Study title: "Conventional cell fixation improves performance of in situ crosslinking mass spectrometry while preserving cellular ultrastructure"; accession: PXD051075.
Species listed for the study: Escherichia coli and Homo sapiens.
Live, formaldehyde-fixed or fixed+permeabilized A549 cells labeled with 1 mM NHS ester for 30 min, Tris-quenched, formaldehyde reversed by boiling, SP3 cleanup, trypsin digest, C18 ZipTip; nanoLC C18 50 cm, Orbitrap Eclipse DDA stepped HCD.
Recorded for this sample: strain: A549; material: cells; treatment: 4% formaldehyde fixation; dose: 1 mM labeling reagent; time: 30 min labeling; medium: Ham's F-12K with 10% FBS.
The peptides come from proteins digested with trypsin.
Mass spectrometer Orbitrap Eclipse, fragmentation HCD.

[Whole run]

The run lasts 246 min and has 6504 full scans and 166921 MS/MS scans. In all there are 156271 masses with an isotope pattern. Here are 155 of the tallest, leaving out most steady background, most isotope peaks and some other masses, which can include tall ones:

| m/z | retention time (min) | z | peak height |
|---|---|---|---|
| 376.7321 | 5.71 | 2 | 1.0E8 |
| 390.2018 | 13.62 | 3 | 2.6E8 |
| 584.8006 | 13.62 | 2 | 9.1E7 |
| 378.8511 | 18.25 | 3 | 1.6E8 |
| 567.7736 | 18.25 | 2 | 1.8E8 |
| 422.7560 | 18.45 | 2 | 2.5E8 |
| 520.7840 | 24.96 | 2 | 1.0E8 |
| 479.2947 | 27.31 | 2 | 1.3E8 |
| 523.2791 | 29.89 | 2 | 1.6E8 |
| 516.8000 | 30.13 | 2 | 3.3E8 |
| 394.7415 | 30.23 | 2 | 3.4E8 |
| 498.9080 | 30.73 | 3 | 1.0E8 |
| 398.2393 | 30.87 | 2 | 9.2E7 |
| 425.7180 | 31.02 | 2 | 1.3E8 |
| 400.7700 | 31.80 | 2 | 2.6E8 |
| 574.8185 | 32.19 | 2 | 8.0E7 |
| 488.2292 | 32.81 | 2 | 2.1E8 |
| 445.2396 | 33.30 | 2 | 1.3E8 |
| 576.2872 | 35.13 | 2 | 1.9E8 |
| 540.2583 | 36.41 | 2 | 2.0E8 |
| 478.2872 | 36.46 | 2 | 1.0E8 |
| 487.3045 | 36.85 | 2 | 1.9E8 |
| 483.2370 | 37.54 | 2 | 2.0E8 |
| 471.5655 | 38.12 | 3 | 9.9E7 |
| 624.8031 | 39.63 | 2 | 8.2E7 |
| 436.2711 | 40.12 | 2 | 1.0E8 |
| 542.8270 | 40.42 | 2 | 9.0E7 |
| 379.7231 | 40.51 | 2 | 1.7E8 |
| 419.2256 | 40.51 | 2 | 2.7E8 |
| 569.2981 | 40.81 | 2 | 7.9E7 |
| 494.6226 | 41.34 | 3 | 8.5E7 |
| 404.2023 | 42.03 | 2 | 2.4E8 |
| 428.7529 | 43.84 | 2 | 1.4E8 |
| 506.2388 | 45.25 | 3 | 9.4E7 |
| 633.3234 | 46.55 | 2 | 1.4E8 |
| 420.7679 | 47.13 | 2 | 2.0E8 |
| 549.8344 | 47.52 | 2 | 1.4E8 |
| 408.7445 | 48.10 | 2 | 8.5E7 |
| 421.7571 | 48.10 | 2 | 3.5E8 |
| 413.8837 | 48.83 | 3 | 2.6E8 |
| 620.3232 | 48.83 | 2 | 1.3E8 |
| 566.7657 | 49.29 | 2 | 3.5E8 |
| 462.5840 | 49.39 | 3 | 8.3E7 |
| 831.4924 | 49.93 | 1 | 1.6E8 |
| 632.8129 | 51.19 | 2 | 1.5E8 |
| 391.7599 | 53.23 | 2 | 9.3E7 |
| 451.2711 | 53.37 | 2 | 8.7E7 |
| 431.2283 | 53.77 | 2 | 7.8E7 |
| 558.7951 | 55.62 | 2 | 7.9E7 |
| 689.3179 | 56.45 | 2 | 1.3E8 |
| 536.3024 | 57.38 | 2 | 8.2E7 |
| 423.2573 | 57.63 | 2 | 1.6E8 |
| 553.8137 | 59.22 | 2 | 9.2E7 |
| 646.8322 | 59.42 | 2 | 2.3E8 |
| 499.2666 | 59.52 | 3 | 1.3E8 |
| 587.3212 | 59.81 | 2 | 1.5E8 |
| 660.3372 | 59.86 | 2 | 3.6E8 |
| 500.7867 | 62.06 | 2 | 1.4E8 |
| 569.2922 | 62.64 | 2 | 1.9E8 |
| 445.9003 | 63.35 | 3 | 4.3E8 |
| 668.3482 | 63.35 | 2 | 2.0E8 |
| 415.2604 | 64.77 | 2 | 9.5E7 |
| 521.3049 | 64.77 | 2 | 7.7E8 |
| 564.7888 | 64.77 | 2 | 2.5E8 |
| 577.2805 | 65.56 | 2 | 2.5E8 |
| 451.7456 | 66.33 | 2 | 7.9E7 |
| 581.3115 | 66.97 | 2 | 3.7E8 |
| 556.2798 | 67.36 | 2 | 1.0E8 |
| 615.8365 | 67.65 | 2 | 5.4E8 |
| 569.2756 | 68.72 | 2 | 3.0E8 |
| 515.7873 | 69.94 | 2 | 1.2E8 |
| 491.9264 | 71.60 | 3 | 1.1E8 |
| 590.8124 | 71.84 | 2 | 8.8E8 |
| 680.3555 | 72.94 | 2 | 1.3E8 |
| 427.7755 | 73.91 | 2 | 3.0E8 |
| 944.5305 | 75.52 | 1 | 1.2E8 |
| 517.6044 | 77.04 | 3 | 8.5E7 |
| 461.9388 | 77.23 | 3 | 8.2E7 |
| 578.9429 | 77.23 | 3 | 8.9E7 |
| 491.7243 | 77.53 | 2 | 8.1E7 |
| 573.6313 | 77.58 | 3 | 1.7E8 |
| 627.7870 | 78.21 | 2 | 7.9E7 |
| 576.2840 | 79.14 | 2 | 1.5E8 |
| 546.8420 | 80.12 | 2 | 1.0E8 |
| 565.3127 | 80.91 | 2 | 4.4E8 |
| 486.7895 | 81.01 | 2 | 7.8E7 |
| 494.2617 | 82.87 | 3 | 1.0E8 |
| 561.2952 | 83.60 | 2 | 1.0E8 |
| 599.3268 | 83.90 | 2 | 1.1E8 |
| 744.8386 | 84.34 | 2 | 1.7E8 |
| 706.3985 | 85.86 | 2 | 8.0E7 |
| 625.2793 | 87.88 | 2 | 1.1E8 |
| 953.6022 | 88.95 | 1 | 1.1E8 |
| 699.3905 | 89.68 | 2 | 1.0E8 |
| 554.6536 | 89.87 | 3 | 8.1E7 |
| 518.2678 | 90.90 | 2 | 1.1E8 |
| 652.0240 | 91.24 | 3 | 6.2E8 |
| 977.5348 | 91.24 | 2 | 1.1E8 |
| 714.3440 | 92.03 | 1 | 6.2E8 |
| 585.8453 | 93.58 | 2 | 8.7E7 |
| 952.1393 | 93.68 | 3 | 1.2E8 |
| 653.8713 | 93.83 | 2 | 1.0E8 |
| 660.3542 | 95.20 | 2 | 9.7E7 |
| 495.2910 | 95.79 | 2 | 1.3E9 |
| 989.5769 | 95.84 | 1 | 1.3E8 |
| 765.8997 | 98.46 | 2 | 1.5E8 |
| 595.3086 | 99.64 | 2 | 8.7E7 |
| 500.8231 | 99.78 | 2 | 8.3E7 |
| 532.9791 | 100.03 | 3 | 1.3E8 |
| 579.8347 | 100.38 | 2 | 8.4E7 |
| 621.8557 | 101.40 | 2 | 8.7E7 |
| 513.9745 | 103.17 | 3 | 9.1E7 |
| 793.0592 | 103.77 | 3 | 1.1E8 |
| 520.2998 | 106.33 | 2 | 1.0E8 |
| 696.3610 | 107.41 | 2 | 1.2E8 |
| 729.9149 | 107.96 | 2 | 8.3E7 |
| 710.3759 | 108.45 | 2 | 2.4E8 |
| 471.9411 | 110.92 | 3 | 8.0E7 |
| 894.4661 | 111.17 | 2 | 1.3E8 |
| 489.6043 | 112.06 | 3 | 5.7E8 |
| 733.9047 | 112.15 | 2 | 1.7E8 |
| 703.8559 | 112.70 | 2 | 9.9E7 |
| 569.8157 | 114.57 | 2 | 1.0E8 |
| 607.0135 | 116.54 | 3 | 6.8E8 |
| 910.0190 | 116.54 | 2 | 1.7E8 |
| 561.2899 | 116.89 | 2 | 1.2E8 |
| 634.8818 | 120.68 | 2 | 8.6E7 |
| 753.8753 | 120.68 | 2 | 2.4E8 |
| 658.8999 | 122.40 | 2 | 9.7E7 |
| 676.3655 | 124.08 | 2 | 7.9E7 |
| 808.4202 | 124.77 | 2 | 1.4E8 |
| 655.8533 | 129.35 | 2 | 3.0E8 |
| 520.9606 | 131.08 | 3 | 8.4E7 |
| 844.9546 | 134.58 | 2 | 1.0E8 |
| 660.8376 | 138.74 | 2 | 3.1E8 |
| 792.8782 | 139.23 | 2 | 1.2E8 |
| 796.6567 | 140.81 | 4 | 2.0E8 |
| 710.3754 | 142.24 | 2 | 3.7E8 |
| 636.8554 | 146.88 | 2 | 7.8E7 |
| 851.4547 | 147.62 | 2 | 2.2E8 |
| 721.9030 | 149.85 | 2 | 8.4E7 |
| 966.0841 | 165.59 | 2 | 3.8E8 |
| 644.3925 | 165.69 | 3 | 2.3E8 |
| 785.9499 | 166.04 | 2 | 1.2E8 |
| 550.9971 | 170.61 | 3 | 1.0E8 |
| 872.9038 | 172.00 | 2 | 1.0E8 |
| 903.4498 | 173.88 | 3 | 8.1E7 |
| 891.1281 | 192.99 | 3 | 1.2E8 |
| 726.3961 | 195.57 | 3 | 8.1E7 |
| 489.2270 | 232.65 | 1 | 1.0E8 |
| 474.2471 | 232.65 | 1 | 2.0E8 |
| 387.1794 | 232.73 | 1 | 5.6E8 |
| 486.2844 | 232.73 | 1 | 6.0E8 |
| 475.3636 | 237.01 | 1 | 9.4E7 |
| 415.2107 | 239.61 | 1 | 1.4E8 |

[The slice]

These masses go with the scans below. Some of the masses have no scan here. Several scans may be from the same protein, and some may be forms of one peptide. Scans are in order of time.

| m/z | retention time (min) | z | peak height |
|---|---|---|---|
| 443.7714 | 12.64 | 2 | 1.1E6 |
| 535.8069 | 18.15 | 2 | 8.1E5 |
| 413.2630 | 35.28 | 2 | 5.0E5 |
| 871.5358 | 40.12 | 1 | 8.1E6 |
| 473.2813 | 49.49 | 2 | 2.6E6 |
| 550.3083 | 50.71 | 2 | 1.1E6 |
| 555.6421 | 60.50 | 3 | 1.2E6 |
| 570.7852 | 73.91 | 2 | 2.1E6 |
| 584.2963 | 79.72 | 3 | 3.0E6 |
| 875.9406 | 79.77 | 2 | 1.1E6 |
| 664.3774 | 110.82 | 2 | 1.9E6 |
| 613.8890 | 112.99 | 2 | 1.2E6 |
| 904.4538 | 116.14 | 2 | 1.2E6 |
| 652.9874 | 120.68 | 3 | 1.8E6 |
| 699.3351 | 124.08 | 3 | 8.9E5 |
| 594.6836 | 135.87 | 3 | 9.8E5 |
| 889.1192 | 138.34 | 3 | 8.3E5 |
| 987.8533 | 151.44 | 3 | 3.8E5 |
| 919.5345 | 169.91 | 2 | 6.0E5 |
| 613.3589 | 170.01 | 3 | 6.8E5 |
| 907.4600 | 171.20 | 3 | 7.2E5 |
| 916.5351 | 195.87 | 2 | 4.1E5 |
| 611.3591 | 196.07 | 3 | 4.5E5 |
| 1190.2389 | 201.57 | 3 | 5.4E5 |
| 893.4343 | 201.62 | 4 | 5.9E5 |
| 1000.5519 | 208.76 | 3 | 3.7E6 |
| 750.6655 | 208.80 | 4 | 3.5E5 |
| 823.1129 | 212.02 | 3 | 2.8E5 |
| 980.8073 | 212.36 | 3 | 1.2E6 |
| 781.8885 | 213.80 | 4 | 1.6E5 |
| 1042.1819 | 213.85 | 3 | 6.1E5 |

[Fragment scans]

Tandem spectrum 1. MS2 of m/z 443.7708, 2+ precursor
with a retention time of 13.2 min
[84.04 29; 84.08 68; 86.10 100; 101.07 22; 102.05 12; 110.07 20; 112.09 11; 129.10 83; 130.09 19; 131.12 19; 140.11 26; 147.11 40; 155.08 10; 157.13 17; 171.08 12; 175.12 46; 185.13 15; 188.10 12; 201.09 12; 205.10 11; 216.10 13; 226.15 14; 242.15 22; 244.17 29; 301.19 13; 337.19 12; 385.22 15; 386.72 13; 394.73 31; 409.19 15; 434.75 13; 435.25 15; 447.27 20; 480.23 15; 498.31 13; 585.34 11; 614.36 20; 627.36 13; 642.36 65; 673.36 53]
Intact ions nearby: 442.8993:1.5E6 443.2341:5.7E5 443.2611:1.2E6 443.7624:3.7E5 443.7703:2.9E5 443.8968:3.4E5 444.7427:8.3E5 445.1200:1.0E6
First choice: no peptide assigned

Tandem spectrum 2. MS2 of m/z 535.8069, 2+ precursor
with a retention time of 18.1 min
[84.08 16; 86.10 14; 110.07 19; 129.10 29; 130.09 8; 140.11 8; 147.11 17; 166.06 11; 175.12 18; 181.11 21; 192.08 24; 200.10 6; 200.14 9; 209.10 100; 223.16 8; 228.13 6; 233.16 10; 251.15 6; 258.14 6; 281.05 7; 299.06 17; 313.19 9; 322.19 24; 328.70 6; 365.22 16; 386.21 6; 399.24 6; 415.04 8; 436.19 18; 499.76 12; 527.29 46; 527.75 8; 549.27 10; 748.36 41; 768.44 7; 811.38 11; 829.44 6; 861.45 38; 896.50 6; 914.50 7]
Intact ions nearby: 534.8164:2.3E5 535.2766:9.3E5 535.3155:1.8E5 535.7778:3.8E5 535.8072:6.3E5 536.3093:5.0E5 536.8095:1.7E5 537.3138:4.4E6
First choice: RLEQLGAQR (0.99)
From: NADPH--cytochrome P450 reductase (POR, P16435)
Fragment annotation: 175.12 [y1], 914.50 [y8], 399.24 [b3], 527.29 [b4], 768.44 [b7], 896.50 [b8], 86.10 [immonium L/I]
Further peaks fit a co-eluting peptide: AHIAQLC(+57.02)EK, charge 2, m/z 535.28; its peaks: 147.11 [y1], 209.10 [b2], 322.19 [b3], 436.19 [y3], 549.27 [y4], 748.36 [y6], 861.45 [y7]

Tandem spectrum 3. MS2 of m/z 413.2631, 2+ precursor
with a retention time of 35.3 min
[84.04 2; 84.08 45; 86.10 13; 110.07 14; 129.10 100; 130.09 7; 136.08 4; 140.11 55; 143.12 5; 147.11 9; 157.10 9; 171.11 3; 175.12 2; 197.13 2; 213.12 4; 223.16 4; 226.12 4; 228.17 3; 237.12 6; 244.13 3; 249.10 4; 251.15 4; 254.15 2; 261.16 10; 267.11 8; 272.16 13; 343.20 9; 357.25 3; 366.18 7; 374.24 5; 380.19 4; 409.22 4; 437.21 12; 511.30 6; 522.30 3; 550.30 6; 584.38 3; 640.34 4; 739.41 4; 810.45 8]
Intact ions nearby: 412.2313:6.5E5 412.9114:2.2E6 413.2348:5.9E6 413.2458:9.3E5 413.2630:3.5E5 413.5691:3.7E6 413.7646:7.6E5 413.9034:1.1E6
First choice: LQPLLNK (0.65); else other (0.35)
Fragment annotation: 147.11 [y1], 261.16 [y2], 374.24 [y3], 584.38 [y5], 129.10 [y1-H2O], 130.09 [y1-NH3], 244.13 [y2-NH3], 84.04 [immonium Q-NH3], 84.08 [immonium K-NH3], 86.10 [immonium L/I]

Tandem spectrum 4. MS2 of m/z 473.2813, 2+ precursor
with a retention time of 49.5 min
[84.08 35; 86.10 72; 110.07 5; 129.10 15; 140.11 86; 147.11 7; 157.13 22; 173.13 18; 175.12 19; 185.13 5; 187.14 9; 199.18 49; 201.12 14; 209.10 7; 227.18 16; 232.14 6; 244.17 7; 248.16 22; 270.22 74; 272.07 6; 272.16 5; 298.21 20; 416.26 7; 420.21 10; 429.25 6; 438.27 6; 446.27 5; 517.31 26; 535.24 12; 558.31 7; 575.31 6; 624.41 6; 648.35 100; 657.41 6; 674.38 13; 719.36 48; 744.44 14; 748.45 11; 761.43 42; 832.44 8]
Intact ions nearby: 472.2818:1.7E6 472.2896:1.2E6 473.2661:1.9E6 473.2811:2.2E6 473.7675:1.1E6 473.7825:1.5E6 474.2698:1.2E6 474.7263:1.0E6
First choice: K(+56.03)LMTK(+56.03)GR (0.60); else (+56.03)-KLMTK(+56.03)GR (0.30)
Positional isomers that this scan does not fully resolve.
From: NADPH--cytochrome P450 reductase (POR, P16435)
Fragment annotation, taking the likeliest candidate: 175.12 [y1], 232.14 [y2], 416.26 [y3], 517.31 [y4], 648.35 [y5], 761.43 [y6], 298.21 [b2], 429.25 [b3], 157.13 [a1], 270.22 [a2], 86.10 [immonium L/I]

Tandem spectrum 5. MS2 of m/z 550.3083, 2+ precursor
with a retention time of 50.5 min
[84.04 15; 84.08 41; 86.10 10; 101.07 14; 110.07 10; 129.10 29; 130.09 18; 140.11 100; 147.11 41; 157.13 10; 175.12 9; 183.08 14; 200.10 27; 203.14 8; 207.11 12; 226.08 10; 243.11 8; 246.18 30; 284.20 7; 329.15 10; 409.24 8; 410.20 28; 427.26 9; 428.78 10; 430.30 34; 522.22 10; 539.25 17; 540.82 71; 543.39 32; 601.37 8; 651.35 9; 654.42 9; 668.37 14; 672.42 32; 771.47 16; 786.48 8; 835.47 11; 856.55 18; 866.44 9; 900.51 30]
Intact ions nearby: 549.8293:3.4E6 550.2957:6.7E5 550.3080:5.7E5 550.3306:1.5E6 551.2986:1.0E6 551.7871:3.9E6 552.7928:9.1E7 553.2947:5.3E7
First choice: AQEVAELK(+56.03)R (0.90)
From: pre-rRNA 2'-O-ribose RNA methyltransferase FTSJ3 (FTSJ3, Q8IY81)
Fragment annotation: 175.12 [y1], 601.37 [y4], 771.47 [y6], 900.51 [y7], 200.10 [b2], 329.15 [b3], 183.08 [b2-NH3], 410.20 [b4-H2O], 84.04 [immonium E-H2O], 86.10 [immonium L/I], 101.07 [immonium Q]

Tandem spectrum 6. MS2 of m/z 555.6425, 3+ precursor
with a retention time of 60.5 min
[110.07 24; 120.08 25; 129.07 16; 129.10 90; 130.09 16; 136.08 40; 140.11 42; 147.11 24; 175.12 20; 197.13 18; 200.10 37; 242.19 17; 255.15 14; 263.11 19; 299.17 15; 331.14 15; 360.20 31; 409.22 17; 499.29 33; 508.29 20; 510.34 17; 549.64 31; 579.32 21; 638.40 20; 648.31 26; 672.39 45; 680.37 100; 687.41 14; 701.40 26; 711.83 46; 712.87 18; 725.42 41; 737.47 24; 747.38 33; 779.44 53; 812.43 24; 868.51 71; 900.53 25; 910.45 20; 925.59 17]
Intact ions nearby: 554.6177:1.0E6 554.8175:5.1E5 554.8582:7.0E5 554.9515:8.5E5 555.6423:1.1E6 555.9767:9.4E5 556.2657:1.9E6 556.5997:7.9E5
First choice: EQSHK(+56.03)VYVQHLLK (0.35); else other (0.65)
From: NADPH--cytochrome P450 reductase (POR, P16435), if the peptide is right
Fragment annotation: 147.11 [y1], 510.34 [y4], 638.40 [y5], 737.47 [y6], 900.53 [y7], 129.10 [y1-H2O], 130.09 [y1-NH3], 242.19 [y2-H2O], 648.31 [b5-H2O], 747.38 [b6-H2O], 549.64 [parent-H2O+++], 409.22 [internal SHK(+56.03)], 508.29 [internal SHK(+56.03)V], 110.07 [immonium H], 136.08 [immonium Y]

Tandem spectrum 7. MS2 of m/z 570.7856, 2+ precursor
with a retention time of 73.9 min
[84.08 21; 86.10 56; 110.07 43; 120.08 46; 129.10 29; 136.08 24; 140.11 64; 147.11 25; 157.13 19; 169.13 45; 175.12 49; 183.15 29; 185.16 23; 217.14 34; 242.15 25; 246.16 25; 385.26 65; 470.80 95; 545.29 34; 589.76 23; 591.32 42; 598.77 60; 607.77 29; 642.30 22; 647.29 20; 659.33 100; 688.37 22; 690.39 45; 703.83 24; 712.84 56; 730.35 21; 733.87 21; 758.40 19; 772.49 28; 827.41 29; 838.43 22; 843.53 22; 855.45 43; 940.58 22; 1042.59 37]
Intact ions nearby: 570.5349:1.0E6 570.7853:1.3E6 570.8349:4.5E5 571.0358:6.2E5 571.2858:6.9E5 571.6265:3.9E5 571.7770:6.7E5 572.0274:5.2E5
First choice: ESSFVEK(+56.03)MK (0.40); else other (0.60)
From: NADPH--cytochrome P450 reductase (POR, P16435), if the peptide is right
Fragment annotation: 147.11 [y1], 591.32 [y4], 690.39 [y5], 129.10 [y1-H2O], 84.08 [immonium K-NH3], 120.08 [immonium F]

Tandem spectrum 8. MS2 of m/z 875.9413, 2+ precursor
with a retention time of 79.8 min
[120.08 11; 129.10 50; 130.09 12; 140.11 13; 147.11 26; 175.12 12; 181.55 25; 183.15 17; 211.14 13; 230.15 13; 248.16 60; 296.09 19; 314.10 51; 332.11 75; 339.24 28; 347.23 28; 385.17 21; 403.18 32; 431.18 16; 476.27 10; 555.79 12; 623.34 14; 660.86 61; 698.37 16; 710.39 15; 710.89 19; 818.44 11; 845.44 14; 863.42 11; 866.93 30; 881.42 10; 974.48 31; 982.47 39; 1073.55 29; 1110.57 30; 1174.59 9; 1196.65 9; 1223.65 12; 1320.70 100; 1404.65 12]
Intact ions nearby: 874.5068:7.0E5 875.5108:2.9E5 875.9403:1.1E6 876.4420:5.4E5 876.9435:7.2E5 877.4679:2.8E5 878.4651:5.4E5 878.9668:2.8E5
First choice: ESDVPLKTEEFEVTK (0.99)
From: Myeloid-derived growth factor (MYDGF, Q969H8)
Fragment annotation: 147.11 [y1], 248.16 [y2], 347.23 [y3], 476.27 [y4], 623.34 [y5], 881.42 [y7], 982.47 [y8], 1110.57 [y9], 555.79 [y9++], 1223.65 [y10], 1320.70 [y11], 660.86 [y11++], 710.39 [y12++], 332.11 [b3], 431.18 [b4], 1404.65 [b12], 129.10 [y1-H2O], 130.09 [y1-NH3], 230.15 [y2-H2O], 863.42 [y7-H2O], 314.10 [b3-H2O], 403.18 [a4], 866.93 [parent-H2O++], 183.15 [internal PL-CO], 211.14 [internal PL], 339.24 [internal PLK], 698.37 [internal PLKTEE], 120.08 [immonium F], 710.89 [y12++ M+1]

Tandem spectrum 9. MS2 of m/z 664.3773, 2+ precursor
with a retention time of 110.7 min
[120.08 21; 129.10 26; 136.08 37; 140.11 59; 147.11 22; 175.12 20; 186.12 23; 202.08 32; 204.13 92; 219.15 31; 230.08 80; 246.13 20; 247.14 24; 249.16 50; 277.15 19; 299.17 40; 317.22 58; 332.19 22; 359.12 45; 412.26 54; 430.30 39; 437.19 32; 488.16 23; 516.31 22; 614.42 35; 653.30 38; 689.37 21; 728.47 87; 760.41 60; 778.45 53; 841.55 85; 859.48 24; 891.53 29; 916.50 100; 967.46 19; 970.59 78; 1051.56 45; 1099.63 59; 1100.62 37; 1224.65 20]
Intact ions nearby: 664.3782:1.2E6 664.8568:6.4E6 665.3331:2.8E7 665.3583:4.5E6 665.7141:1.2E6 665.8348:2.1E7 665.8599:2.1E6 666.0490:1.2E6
First choice: INK(+56.03)GVATNWLR (0.90)
From: NADPH--cytochrome P450 reductase (POR, P16435)
Fragment annotation: 175.12 [y1], 689.37 [y5], 760.41 [y6], 859.48 [y7], 916.50 [y8], 1100.62 [y9], 412.26 [b3]

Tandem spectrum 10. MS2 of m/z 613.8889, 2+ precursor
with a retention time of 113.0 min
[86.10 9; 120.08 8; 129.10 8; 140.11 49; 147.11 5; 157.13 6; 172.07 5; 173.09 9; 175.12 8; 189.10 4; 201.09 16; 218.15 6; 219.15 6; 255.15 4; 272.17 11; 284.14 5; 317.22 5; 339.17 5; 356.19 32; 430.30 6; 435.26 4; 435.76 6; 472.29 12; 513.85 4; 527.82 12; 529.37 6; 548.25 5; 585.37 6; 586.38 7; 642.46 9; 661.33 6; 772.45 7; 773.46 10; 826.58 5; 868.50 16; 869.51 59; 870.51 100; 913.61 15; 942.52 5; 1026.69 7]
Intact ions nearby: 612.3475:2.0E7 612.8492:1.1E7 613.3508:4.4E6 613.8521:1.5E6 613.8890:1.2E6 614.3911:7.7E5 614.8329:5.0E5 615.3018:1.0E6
First choice: AELSK(+56.03)LVIVAK (0.90)
From: Myeloid-derived growth factor (MYDGF, Q969H8)
Fragment annotation: 147.11 [y1], 218.15 [y2], 317.22 [y3], 430.30 [y4], 529.37 [y5], 642.46 [y6], 826.58 [y7], 913.61 [y8], 1026.69 [y9], 513.85 [y9++], 201.09 [b2], 129.10 [y1-H2O], 173.09 [a2], 86.10 [immonium L/I]

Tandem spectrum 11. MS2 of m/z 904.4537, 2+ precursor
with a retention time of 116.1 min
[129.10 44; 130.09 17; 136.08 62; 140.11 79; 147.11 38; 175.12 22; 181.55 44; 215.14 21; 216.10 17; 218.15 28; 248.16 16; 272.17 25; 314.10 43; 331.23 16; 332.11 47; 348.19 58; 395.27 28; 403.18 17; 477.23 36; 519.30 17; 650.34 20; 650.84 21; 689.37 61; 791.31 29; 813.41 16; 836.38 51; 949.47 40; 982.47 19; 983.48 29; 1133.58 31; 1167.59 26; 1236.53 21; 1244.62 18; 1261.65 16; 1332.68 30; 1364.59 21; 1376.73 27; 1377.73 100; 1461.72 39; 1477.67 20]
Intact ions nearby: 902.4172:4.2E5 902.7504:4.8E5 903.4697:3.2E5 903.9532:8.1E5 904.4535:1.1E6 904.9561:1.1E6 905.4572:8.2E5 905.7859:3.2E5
First choice: ESDVPLK(+56.03)TEEFEVTK selected as M+1 (0.40); else other (0.60)
From: Myeloid-derived growth factor (MYDGF, Q969H8), if the peptide is right
Fragment annotation: 147.11 [y1], 248.16 [y2], 982.47 [y8], 1376.73 [y11], 332.11 [b3], 129.10 [y1-H2O], 130.09 [y1-NH3], 314.10 [b3-H2O], 983.48 [y8 M+1], 1377.73 [y11 M+1]

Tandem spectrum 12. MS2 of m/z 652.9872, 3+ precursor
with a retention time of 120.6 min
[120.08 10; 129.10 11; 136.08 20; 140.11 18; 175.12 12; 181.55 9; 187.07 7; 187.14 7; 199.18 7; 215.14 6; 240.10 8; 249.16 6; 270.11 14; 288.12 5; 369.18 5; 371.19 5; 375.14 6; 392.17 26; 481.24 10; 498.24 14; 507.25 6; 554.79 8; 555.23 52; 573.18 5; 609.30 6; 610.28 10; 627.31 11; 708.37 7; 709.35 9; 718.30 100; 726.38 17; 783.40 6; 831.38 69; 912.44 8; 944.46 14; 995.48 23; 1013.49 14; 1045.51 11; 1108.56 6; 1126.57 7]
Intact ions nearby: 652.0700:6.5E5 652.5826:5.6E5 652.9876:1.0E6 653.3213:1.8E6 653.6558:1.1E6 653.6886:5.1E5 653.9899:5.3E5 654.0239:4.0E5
First choice: QQGK(+56.03)EVGETLLYYGC(+57.02)R (0.50); else other (0.50)
From: NADPH--cytochrome P450 reductase (POR, P16435), if the peptide is right
Fragment annotation: 175.12 [y1], 392.17 [y3], 555.23 [y4], 718.30 [y5], 831.38 [y6], 944.46 [y7], 1045.51 [y8], 627.31 [b5], 726.38 [b6], 783.40 [b7], 912.44 [b8], 1013.49 [b9], 507.25 [b9++], 1126.57 [b10], 375.14 [y3-NH3], 240.10 [b2-NH3], 481.24 [b4-NH3], 609.30 [b5-H2O], 610.28 [b5-NH3], 708.37 [b6-H2O], 709.35 [b6-NH3], 995.48 [b9-H2O], 498.24 [b9-H2O++], 1108.56 [b10-H2O], 554.79 [b10-H2O++], 187.07 [internal GE], 187.14 [internal TL-CO], 215.14 [internal TL], 270.11 [internal GET-H2O], 288.12 [internal GET], 371.19 [internal GK(+56.03)E], 136.08 [immonium Y]

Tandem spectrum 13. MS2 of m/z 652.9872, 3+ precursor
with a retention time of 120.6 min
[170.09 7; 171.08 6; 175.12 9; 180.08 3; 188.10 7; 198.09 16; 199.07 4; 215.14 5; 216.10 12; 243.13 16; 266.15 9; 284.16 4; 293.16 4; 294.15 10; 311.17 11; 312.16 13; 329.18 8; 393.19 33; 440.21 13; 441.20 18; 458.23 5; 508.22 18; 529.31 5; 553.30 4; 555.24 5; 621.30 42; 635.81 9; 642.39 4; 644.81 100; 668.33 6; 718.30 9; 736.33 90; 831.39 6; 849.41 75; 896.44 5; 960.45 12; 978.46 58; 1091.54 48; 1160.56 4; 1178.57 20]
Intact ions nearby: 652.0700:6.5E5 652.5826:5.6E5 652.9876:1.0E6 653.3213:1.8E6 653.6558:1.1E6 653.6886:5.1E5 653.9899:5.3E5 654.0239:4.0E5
First choice: QQGK(+56.03)EVGETLLYYGC(+57.02)R (0.40); else other (0.60)
From: NADPH--cytochrome P450 reductase (POR, P16435), if the peptide is right
Fragment annotation: 175.12 [y1], 555.24 [y4], 718.30 [y5], 831.39 [y6]

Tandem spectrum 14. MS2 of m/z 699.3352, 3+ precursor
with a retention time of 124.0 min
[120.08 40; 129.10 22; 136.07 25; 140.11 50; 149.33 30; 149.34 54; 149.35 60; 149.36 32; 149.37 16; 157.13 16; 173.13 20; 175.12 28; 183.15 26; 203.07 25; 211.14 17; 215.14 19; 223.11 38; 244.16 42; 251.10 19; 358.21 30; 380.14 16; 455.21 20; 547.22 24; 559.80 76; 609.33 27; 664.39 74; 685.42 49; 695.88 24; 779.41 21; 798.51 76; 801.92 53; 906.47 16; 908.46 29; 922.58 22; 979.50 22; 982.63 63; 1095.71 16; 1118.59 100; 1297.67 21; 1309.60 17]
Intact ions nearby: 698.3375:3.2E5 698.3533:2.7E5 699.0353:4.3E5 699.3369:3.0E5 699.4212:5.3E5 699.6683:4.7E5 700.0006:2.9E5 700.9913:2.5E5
First choice: SDDDGFEIVPIEDPAK(+56.03)HR (0.40); else other (0.60)
From: pre-rRNA 2'-O-ribose RNA methyltransferase FTSJ3 (FTSJ3, Q8IY81), if the peptide is right
Fragment annotation: 175.12 [y1], 664.39 [y5], 779.41 [y6], 908.46 [y7], 1118.59 [y9], 559.80 [y9++], 609.33 [y10++], 203.07 [b2], 455.21 [internal PIED], 120.08 [immonium F]

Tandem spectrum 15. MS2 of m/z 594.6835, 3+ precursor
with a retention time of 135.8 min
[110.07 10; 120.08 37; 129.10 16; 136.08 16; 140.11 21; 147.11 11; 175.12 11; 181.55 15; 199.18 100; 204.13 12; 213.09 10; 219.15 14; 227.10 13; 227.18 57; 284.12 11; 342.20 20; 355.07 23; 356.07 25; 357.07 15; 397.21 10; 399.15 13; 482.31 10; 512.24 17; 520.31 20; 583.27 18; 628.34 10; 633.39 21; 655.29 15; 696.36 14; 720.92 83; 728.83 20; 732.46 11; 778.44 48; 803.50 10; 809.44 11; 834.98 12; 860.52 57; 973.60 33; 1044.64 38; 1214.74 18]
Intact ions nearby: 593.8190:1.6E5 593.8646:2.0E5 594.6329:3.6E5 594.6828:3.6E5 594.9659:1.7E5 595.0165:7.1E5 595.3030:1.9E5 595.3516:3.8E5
First choice: ILDPEGLALGAVIASSKK (0.99)
From: pre-rRNA 2'-O-ribose RNA methyltransferase FTSJ3 (FTSJ3, Q8IY81)
Fragment annotation: 147.11 [y1], 520.31 [y5], 633.39 [y6], 732.46 [y7], 803.50 [y8], 860.52 [y9], 973.60 [y10], 1044.64 [y11], 1214.74 [y13], 720.92 [y15++], 778.44 [y16++], 834.98 [y17++], 227.18 [b2], 342.20 [b3], 809.44 [b8], 129.10 [y1-H2O], 199.18 [a2], 213.09 [internal DP], 227.10 [internal PE], 284.12 [internal PEG], 397.21 [internal PEGL], 399.15 [internal DPEG]

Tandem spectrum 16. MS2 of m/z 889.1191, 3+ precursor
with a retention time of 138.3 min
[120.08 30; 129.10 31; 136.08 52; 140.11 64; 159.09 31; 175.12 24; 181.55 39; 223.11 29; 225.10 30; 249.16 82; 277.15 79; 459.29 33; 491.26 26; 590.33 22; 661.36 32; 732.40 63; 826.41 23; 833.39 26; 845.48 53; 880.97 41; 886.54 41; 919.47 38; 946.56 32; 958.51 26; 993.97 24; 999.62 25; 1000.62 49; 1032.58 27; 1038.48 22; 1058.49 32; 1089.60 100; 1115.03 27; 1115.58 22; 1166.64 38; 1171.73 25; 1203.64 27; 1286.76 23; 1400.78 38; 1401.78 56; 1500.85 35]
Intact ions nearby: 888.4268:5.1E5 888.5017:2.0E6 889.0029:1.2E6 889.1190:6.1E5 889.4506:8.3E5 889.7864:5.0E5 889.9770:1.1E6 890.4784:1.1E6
First choice: SYENQKPPFDAK(+56.03)NPFLAAVTTNR selected as M+1 (0.35); else SYENQK(+56.03)PPFDAKNPFLAAVTTNR selected as M+1 (0.05); else other (0.60)
Positional isomers that this scan does not fully resolve.
From: NADPH--cytochrome P450 reductase (POR, P16435), if the peptide is right
Fragment annotation, taking the likeliest candidate: 175.12 [y1], 491.26 [y4], 590.33 [y5], 661.36 [y6], 732.40 [y7], 845.48 [y8], 1089.60 [y10], 1203.64 [y11], 223.11 [a2], 120.08 [immonium F], 136.08 [immonium Y]

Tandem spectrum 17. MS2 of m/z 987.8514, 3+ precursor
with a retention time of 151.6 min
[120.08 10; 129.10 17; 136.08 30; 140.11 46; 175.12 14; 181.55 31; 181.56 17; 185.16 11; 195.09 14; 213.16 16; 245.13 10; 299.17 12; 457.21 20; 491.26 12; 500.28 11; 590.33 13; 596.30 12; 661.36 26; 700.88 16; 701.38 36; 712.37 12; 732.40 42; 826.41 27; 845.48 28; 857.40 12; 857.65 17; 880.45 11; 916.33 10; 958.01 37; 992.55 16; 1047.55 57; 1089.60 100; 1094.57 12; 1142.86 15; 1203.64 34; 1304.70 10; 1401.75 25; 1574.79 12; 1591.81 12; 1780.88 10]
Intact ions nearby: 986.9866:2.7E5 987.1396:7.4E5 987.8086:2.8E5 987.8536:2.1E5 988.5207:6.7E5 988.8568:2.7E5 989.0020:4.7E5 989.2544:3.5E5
First choice: LKSYENQK(+56.03)PPFDAK(+56.03)NPFLAAVTTNR (0.35); else other (0.65)
From: NADPH--cytochrome P450 reductase (POR, P16435), if the peptide is right
Fragment annotation: 175.12 [y1], 491.26 [y4], 590.33 [y5], 661.36 [y6], 732.40 [y7], 845.48 [y8], 992.55 [y9], 1089.60 [y10], 1203.64 [y11], 958.01 [y17++], 1047.55 [b8], 1574.79 [b13], 245.13 [internal PF], 299.17 [internal K(+56.03)N], 457.21 [internal PPFD], 500.28 [internal PFLAA], 712.37 [internal PPFDAK(+56.03)], 120.08 [immonium F], 136.08 [immonium Y]

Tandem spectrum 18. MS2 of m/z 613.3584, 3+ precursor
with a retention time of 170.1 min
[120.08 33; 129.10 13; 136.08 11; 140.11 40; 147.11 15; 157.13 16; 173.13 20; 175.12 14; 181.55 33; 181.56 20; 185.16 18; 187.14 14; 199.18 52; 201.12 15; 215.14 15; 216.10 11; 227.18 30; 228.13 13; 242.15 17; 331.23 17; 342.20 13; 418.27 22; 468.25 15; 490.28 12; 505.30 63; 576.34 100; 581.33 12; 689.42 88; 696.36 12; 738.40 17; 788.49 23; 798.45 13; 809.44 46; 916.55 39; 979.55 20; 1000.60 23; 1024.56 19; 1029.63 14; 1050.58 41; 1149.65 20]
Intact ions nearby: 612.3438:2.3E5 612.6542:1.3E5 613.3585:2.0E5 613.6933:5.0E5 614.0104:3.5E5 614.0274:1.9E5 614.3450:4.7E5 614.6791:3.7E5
Relative to scan 15, the neutral mass is about 56.02 Da heavier. Recurring here: that scan's b2, b3, b8 and y1. Shifted by that mass: scan 15's y5 to 576.34, y6 to 689.42, y7 to 788.49, y9 to 916.55, y10 to 1029.63.
First choice: ILDPEGLALGAVIASSK(+56.03)K (0.90)
From: pre-rRNA 2'-O-ribose RNA methyltransferase FTSJ3 (FTSJ3, Q8IY81)
Fragment annotation: 147.11 [y1], 331.23 [y2], 418.27 [y3], 505.30 [y4], 576.34 [y5], 689.42 [y6], 788.49 [y7], 916.55 [y9], 1029.63 [y10], 227.18 [b2], 342.20 [b3], 738.40 [b7], 809.44 [b8], 979.55 [b10], 1050.58 [b11], 1149.65 [b12], 129.10 [y1-H2O], 201.12 [y3-NH3++], 199.18 [a2], 228.13 [internal GAV], 242.15 [internal GLA], 468.25 [internal PEGLA], 581.33 [internal PEGLAL]

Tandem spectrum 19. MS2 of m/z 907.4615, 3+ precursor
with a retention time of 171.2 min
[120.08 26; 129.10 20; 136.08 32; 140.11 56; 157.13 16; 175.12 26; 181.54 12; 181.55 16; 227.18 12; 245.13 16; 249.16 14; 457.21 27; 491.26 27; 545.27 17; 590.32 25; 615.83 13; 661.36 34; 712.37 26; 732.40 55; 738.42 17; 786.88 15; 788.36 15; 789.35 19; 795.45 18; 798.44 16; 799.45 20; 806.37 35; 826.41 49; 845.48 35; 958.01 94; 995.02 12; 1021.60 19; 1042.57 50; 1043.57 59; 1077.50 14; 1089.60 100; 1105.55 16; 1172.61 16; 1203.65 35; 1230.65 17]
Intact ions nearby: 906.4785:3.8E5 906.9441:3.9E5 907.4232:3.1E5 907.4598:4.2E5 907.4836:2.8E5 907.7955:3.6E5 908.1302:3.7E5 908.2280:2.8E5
First choice: SYENQK(+56.03)PPFDAK(+56.03)NPFLAAVTTNR (0.40); else other (0.60)
From: NADPH--cytochrome P450 reductase (POR, P16435), if the peptide is right
Fragment annotation: 175.12 [y1], 491.26 [y4], 590.32 [y5], 661.36 [y6], 732.40 [y7], 845.48 [y8], 1089.60 [y10], 1203.65 [y11], 958.01 [y17++], 806.37 [b6], 788.36 [b6-H2O], 789.35 [b6-NH3], 245.13 [internal PF], 457.21 [internal PPFD], 712.37 [internal PPFDAK(+56.03)], 120.08 [immonium F], 136.08 [immonium Y]

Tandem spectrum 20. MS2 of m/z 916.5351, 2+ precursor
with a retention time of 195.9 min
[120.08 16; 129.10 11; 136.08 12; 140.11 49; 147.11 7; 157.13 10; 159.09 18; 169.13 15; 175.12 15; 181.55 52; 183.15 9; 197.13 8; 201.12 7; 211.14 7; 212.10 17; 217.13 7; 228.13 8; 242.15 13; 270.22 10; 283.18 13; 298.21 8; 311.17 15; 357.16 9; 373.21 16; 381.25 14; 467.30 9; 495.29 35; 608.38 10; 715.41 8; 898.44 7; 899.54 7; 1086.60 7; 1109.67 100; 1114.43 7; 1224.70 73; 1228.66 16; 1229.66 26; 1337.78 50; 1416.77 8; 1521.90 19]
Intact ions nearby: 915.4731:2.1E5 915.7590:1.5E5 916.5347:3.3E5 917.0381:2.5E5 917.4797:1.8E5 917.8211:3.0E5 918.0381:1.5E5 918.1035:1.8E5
First choice: GGPVK(+56.03)IDPLALVQAIER (0.90)
From: E3 ubiquitin-protein ligase TRIP12 (TRIP12, Q14669)
Fragment annotation: 175.12 [y1], 715.41 [y6], 899.54 [y8], 1109.67 [y10], 1224.70 [y11], 1337.78 [y12], 1521.90 [y13], 212.10 [b3], 311.17 [b4], 495.29 [b5], 608.38 [b6], 283.18 [a4], 467.30 [a5], 169.13 [internal PV-CO], 183.15 [internal PL-CO], 197.13 [internal PV], 211.14 [internal PL], 228.13 [internal VQ], 270.22 [internal K(+56.03)I-CO], 298.21 [internal K(+56.03)I], 381.25 [internal PVK(+56.03)]

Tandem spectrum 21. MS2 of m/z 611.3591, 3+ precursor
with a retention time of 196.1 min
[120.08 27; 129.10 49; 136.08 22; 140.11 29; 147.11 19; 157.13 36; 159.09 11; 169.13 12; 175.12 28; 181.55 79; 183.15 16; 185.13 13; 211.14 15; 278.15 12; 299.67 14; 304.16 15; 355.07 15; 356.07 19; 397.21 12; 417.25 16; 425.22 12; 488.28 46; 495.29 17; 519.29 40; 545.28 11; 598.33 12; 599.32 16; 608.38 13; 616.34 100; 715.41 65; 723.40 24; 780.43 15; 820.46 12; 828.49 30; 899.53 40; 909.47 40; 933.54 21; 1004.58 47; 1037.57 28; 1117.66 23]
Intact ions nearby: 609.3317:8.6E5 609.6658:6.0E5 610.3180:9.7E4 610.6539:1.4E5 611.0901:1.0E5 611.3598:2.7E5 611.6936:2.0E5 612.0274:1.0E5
First choice: GGPVK(+56.03)IDPLALVQAIER (0.50); else other (0.50)
From: E3 ubiquitin-protein ligase TRIP12 (TRIP12, Q14669), if the peptide is right
Fragment annotation: 175.12 [y1], 304.16 [y2], 417.25 [y3], 488.28 [y4], 616.34 [y5], 715.41 [y6], 828.49 [y7], 899.53 [y8], 495.29 [b5], 608.38 [b6], 723.40 [b7], 820.46 [b8], 933.54 [b9], 1004.58 [b10], 1117.66 [b11], 598.33 [y5-H2O], 599.32 [y5-NH3], 299.67 [y5-H2O++], 157.13 [internal LA-CO], 183.15 [internal PL-CO], 185.13 [internal LA], 211.14 [internal PL], 397.21 [internal DPLA]

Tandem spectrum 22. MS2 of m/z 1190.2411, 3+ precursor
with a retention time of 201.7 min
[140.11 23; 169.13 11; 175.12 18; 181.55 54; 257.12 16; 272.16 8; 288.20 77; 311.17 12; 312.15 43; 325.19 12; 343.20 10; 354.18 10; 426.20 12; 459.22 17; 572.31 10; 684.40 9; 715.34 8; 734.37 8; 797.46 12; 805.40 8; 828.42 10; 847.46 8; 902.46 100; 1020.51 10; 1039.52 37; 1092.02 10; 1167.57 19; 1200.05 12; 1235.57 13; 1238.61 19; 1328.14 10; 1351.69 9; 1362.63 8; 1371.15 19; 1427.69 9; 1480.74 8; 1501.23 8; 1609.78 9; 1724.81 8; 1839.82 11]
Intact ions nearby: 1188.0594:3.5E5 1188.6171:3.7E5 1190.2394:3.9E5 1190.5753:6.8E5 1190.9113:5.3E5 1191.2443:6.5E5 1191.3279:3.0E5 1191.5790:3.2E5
First choice: AANPVDFLSK(+56.03)ASEIMVDDEELAQHPATTEDIR (0.90)
From: pre-rRNA 2'-O-ribose RNA methyltransferase FTSJ3 (FTSJ3, Q8IY81)
Fragment annotation: 175.12 [y1], 288.20 [y2], 734.37 [y6], 805.40 [y7], 902.46 [y8], 1039.52 [y9], 1167.57 [y10], 1238.61 [y11], 1351.69 [y12], 1480.74 [y13], 1609.78 [y14], 1724.81 [y15], 1839.82 [y16], 1092.02 [y19++], 1200.05 [y21++], 1235.57 [y22++], 1371.15 [y24++], 1427.69 [y25++], 1501.23 [y26++], 257.12 [b3], 354.18 [b4], 715.34 [b7], 828.42 [b8], 1362.63 [y24-NH3++], 272.16 [internal SK(+56.03)], 311.17 [internal NPV], 312.15 [internal PVD], 325.19 [internal SK(+56.03)A-H2O], 343.20 [internal SK(+56.03)A], 426.20 [internal NPVD], 459.22 [internal PVDF], 572.31 [internal PVDFL]

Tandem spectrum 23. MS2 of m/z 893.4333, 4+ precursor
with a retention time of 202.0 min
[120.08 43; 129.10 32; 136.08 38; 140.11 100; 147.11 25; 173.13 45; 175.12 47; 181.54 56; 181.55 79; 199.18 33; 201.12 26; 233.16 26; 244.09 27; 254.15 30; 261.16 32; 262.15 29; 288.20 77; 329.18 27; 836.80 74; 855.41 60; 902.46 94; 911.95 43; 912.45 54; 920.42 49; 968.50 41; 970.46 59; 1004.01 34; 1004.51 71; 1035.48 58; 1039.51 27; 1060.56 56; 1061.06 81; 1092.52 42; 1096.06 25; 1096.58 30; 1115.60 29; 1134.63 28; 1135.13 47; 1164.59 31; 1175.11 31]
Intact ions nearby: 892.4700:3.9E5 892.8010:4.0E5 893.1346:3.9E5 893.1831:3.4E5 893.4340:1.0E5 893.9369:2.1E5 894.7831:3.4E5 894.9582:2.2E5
First choice: AANPVDFLSK(+56.03)ASEIMVDDEELAQHPATTEDIR selected as M+2 (0.40); else other (0.60)
From: pre-rRNA 2'-O-ribose RNA methyltransferase FTSJ3 (FTSJ3, Q8IY81), if the peptide is right
Fragment annotation: 175.12 [y1], 288.20 [y2], 902.46 [y8], 1039.51 [y9], 920.42 [y16++], 1035.48 [y18++], 120.08 [immonium F]

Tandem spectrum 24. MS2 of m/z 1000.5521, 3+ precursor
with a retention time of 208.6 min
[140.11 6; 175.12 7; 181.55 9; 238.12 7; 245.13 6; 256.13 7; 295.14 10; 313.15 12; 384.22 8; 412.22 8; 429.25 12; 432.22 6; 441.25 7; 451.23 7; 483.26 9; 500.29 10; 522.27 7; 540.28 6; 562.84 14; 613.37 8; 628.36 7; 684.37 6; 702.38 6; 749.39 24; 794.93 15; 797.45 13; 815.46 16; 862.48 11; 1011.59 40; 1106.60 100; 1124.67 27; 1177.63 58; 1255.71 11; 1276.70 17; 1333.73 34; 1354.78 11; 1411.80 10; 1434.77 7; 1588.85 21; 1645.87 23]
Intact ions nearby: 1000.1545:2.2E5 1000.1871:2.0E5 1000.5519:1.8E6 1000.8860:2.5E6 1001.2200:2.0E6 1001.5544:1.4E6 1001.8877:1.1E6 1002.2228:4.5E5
First choice: LPFK(+56.03)ATTPVIMVGPGTGVAPFIGFIQER (0.30); else other (0.70)
From: NADPH--cytochrome P450 reductase (POR, P16435), if the peptide is right
Fragment annotation: 175.12 [y1], 432.22 [y3], 749.39 [y6], 862.48 [y7], 1106.60 [y9], 1177.63 [y10], 1276.70 [y11], 1333.73 [y12], 1434.77 [y13], 1588.85 [y15], 794.93 [y15++], 1645.87 [y16], 613.37 [b5], 815.46 [b7], 1011.59 [b9], 1124.67 [b10], 562.84 [b10++], 1255.71 [b11], 628.36 [b11++], 1354.78 [b12], 1411.80 [b13], 797.45 [b7-H2O], 238.12 [internal PGT-H2O], 245.13 [internal PF], 256.13 [internal PGT], 313.15 [internal GPGT], 412.22 [internal PGTGV], 429.25 [internal PFK(+56.03)], 483.26 [internal PGTGVA], 500.29 [internal PFK(+56.03)A], 702.38 [internal PFK(+56.03)ATT]

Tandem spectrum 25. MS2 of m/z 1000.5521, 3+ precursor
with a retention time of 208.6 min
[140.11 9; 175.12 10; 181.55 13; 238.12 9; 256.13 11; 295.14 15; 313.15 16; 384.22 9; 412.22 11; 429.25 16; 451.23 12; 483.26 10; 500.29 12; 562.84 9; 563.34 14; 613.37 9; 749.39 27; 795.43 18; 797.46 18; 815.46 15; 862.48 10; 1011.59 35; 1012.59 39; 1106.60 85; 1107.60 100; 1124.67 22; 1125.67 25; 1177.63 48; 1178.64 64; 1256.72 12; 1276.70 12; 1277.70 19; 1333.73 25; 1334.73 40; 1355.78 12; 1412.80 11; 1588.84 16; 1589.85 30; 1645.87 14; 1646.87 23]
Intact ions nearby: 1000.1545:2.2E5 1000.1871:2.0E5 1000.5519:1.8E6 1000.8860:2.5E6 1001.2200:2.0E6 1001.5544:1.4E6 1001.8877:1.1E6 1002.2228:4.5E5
First choice: LPFK(+56.03)ATTPVIMVGPGTGVAPFIGFIQER (0.30); else other (0.70)
From: NADPH--cytochrome P450 reductase (POR, P16435), if the peptide is right
Fragment annotation: 175.12 [y1], 749.39 [y6], 862.48 [y7], 1106.60 [y9], 1177.63 [y10], 1276.70 [y11], 1333.73 [y12], 1588.84 [y15], 1645.87 [y16], 613.37 [b5], 815.46 [b7], 1011.59 [b9], 1124.67 [b10], 562.84 [b10++], 797.46 [b7-H2O], 238.12 [internal PGT-H2O], 256.13 [internal PGT], 313.15 [internal GPGT], 412.22 [internal PGTGV], 429.25 [internal PFK(+56.03)], 483.26 [internal PGTGVA], 500.29 [internal PFK(+56.03)A], 1012.59 [b9 M+1], 1107.60 [y9 M+1], 1125.67 [b10 M+1], 1178.64 [y10 M+1], 1277.70 [y11 M+1], 1334.73 [y12 M+1], 1646.87 [y16 M+1]

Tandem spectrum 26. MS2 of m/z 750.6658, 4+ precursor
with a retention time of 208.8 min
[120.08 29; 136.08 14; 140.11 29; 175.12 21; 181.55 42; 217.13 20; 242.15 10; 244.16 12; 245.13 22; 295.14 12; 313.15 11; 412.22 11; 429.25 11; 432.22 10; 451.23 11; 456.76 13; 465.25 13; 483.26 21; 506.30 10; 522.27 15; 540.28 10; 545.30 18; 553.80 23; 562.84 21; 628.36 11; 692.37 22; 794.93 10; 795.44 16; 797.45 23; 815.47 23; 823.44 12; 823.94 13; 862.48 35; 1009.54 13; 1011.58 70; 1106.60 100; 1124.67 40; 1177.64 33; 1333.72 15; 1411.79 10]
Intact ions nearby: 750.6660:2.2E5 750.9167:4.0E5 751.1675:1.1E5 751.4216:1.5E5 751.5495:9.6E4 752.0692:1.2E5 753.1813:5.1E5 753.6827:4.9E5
First choice: unassigned

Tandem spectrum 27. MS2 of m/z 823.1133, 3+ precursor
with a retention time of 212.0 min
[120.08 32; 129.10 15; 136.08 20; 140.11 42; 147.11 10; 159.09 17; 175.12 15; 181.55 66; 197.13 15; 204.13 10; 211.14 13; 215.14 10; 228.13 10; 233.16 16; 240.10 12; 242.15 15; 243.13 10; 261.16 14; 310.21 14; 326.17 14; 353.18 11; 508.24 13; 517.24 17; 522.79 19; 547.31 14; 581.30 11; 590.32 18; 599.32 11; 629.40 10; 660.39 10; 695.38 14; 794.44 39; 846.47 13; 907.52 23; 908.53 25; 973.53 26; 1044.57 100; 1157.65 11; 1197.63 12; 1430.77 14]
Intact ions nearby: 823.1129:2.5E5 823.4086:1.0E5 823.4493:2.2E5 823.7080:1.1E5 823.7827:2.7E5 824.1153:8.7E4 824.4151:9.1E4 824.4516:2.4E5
First choice: QLQDPLVIMTGNIPTWLTELGK (0.99)
From: E3 ubiquitin-protein ligase TRIP12 (TRIP12, Q14669)
Fragment annotation: 147.11 [y1], 204.13 [y2], 547.31 [y5], 660.39 [y6], 846.47 [y7], 1044.57 [y9], 522.79 [y9++], 1157.65 [y10], 242.15 [b2], 695.38 [b6], 794.44 [b7], 907.52 [b8], 129.10 [y1-H2O], 353.18 [b3-NH3], 310.21 [internal PLV], 326.17 [internal DPL], 599.32 [internal PTWLT], 159.09 [immonium W], 908.53 [b8 M+1]

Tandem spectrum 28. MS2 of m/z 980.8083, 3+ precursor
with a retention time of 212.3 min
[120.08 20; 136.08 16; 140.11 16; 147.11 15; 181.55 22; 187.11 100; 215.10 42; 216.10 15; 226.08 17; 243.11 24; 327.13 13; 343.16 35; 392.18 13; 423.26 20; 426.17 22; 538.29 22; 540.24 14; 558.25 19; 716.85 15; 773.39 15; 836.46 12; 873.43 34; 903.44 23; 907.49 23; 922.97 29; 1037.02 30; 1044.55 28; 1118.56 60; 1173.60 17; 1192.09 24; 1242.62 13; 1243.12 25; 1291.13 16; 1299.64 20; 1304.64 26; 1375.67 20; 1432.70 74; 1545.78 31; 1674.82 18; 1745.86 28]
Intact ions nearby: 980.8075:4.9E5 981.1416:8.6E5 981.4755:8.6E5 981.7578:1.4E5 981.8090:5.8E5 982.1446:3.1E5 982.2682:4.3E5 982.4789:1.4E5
First choice: DVQNTFYDIVAELGAMEHAQAVDYIK (0.99)
From: NADPH--cytochrome P450 reductase (POR, P16435)
Fragment annotation: 147.11 [y1], 423.26 [y3], 538.29 [y4], 836.46 [y7], 907.49 [y8], 1044.55 [y9], 1173.60 [y10], 1304.64 [y11], 1375.67 [y12], 1432.70 [y13], 716.85 [y13++], 1545.78 [y14], 773.39 [y14++], 1674.82 [y15], 1745.86 [y16], 873.43 [y16++], 922.97 [y17++], 1037.02 [y19++], 1118.56 [y20++], 1192.09 [y21++], 1242.62 [y22++], 1299.64 [y23++], 215.10 [b2], 343.16 [b3], 558.25 [b5], 1291.13 [y23-NH3++], 540.24 [b5-H2O], 187.11 [a2], 216.10 [internal NT], 243.11 [internal QN], 392.18 [internal YDI], 426.17 [internal FYD], 120.08 [immonium F], 136.08 [immonium Y], 1243.12 [y22++ M+1]

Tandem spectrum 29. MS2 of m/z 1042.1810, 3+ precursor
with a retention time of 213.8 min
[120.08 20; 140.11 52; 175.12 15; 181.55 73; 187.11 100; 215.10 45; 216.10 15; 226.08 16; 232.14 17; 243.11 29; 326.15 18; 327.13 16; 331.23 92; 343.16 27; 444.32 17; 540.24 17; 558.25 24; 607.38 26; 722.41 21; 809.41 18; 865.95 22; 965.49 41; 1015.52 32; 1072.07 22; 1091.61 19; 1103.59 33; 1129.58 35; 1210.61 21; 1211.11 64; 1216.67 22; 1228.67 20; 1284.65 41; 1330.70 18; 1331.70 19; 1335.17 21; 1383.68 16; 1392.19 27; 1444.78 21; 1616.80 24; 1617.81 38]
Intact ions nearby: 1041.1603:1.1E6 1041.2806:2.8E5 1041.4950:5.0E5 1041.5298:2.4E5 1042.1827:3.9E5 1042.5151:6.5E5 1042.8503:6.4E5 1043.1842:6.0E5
First choice: DVQNTFYDIVAELGAMEHAQAVDYIK(+56.03)K (0.40); else other (0.60)
From: NADPH--cytochrome P450 reductase (POR, P16435), if the peptide is right
Fragment annotation: 331.23 [y2], 444.32 [y3], 607.38 [y4], 722.41 [y5], 1091.61 [y9], 1228.67 [y10], 1616.80 [y14], 965.49 [y17++], 1210.61 [y21++], 215.10 [b2], 343.16 [b3], 558.25 [b5], 540.24 [b5-H2O], 187.11 [a2], 216.10 [internal NT], 243.11 [internal QN], 120.08 [immonium F], 1617.81 [y14 M+1]

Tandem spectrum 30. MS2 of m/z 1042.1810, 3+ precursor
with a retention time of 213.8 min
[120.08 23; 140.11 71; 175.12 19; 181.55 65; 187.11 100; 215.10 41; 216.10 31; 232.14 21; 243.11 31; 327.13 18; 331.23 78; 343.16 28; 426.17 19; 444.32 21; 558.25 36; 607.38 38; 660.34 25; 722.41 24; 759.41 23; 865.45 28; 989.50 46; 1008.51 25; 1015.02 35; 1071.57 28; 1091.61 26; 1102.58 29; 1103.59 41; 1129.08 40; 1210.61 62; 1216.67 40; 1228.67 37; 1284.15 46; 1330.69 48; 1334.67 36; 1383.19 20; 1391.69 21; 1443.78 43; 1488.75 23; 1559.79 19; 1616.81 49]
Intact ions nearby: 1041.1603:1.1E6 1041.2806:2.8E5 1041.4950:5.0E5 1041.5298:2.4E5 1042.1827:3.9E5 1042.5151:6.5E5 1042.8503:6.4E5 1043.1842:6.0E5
Relative to scan 28, the neutral mass is about 184.12 Da heavier. Shared peaks include scan 28's b2, b3 and b5. Moved by the same mass: scan 28's y1 to 331.23 (y2 here), y3 to 607.38 (y4 here), y4 to 722.41 (y5 here), y8 to 1091.61 (y9 here), y9 to 1228.67 (y10 here).
First choice: DVQNTFYDIVAELGAMEHAQAVDYIK(+56.03)K (0.90)
From: NADPH--cytochrome P450 reductase (POR, P16435)
Fragment annotation: 331.23 [y2], 444.32 [y3], 607.38 [y4], 722.41 [y5], 1091.61 [y9], 1228.67 [y10], 1488.75 [y12], 1559.79 [y13], 1616.81 [y14], 865.45 [y15++], 1015.02 [y18++], 1071.57 [y19++], 1129.08 [y20++], 1210.61 [y21++], 1284.15 [y22++], 1334.67 [y23++], 1391.69 [y24++], 215.10 [b2], 343.16 [b3], 558.25 [b5], 1383.19 [y24-NH3++], 187.11 [a2], 216.10 [internal NT], 243.11 [internal QN], 426.17 [internal FYD], 120.08 [immonium F]

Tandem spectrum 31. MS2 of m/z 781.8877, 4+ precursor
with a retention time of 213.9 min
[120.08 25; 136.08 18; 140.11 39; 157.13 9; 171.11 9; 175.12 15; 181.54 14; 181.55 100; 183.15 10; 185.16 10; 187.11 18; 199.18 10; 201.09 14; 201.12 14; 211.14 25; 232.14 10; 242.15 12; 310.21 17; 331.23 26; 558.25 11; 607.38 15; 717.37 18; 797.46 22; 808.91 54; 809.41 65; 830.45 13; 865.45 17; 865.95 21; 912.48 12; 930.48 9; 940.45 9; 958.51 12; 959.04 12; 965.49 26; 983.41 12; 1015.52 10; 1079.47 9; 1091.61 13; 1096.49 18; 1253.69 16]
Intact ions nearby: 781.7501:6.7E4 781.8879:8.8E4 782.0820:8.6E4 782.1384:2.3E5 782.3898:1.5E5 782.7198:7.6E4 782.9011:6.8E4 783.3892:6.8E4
First choice: DVQNTFYDIVAELGAMEHAQAVDYIK(+56.03)K (0.30); else DVQNTFYDIVAELGAMEHAQAVDYIKK(+56.03) (0.10); else other (0.60)
Positional isomers that this scan does not fully resolve.
From: NADPH--cytochrome P450 reductase (POR, P16435), if the peptide is right
Fragment annotation, taking the likeliest candidate: 331.23 [y2], 607.38 [y4], 1091.61 [y9], 808.91 [y14++], 865.45 [y15++], 965.49 [y17++], 558.25 [b5], 983.41 [b8], 1096.49 [b9], 1079.47 [b9-NH3], 187.11 [a2], 242.15 [internal LGA], 120.08 [immonium F], 136.08 [immonium Y], 809.41 [y14++ M+1], 865.95 [y15++ M+1]

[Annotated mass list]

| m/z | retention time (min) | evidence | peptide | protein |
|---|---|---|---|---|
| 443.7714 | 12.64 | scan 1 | not assigned | - |
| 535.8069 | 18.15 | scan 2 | RLEQLGAQR | POR |
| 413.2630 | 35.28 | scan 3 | LQPLLNK (uncertain) | - |
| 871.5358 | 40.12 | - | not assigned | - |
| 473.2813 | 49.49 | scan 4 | K(+56.03)LMTK(+56.03)GR (site uncertain) | POR |
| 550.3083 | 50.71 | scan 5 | AQEVAELK(+56.03)R | FTSJ3 |
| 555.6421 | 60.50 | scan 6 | EQSHK(+56.03)VYVQHLLK (only a guess) | POR, if the peptide is right |
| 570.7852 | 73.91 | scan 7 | ESSFVEK(+56.03)MK (only a guess) | POR, if the peptide is right |
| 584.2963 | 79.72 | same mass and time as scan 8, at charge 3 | ESDVPLKTEEFEVTK | MYDGF |
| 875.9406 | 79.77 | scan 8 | ESDVPLKTEEFEVTK | MYDGF |
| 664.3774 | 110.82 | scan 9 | INK(+56.03)GVATNWLR | POR |
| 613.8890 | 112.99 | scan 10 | AELSK(+56.03)LVIVAK | MYDGF |
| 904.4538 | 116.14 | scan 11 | ESDVPLK(+56.03)TEEFEVTK selected as M+1 (only a guess) | MYDGF, if the peptide is right |
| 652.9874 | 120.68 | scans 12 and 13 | QQGK(+56.03)EVGETLLYYGC(+57.02)R (only a guess) | POR, if the peptide is right |
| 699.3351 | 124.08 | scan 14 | SDDDGFEIVPIEDPAK(+56.03)HR (only a guess) | FTSJ3, if the peptide is right |
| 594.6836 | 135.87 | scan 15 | ILDPEGLALGAVIASSKK | FTSJ3 |
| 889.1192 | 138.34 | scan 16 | SYENQKPPFDAK(+56.03)NPFLAAVTTNR selected as M+1 (only a guess) | POR, if the peptide is right |
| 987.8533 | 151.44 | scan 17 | LKSYENQK(+56.03)PPFDAK(+56.03)NPFLAAVTTNR (only a guess) | POR, if the peptide is right |
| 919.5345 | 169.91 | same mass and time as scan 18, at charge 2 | ILDPEGLALGAVIASSK(+56.03)K | FTSJ3 |
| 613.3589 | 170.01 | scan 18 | ILDPEGLALGAVIASSK(+56.03)K | FTSJ3 |
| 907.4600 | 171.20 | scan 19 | SYENQK(+56.03)PPFDAK(+56.03)NPFLAAVTTNR (only a guess) | POR, if the peptide is right |
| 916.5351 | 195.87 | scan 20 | GGPVK(+56.03)IDPLALVQAIER | TRIP12 |
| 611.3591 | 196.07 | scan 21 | GGPVK(+56.03)IDPLALVQAIER (only a guess) | TRIP12, if the peptide is right |
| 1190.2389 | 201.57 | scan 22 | AANPVDFLSK(+56.03)ASEIMVDDEELAQHPATTEDIR | FTSJ3 |
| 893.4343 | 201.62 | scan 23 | AANPVDFLSK(+56.03)ASEIMVDDEELAQHPATTEDIR selected as M+2 (only a guess) | FTSJ3, if the peptide is right |
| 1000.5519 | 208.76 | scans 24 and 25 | LPFK(+56.03)ATTPVIMVGPGTGVAPFIGFIQER (only a guess) | POR, if the peptide is right |
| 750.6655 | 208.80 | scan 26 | not assigned | - |
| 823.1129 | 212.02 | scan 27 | QLQDPLVIMTGNIPTWLTELGK | TRIP12 |
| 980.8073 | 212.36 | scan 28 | DVQNTFYDIVAELGAMEHAQAVDYIK | POR |
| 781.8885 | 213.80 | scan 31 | DVQNTFYDIVAELGAMEHAQAVDYIK(+56.03)K (only a guess) | POR, if the peptide is right |
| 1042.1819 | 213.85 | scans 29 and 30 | DVQNTFYDIVAELGAMEHAQAVDYIK(+56.03)K | POR |

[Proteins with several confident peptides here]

- Scans 2, 4, 9, 28 and 30: 5 peptides of NADPH--cytochrome P450 reductase (POR, P16435). These scans cover residues 191-199, 485-495 and 638-670 of its 677 residues. Scans 6, 7, 12, 13, 16, 17, 19, 24, 25, 29 and 31 may belong here too.
- Scans 5, 15, 18 and 22: 3 peptides of pre-rRNA 2'-O-ribose RNA methyltransferase FTSJ3 (FTSJ3, Q8IY81). These scans cover residues 260-291, 377-385 and 662-679 of its 847 residues. Scans 14 and 23 may belong here too.
- Scans 8 and 10: 2 peptides of Myeloid-derived growth factor (MYDGF, Q969H8). These scans cover residues 131-145 and 157-167 of its 173 residues. Scan 11 may belong here too.
- Scans 20 and 27: 2 peptides of E3 ubiquitin-protein ligase TRIP12 (TRIP12, Q14669). These scans cover residues 1284-1300 and 1515-1536 of its 1992 residues. Scan 21 may belong here too.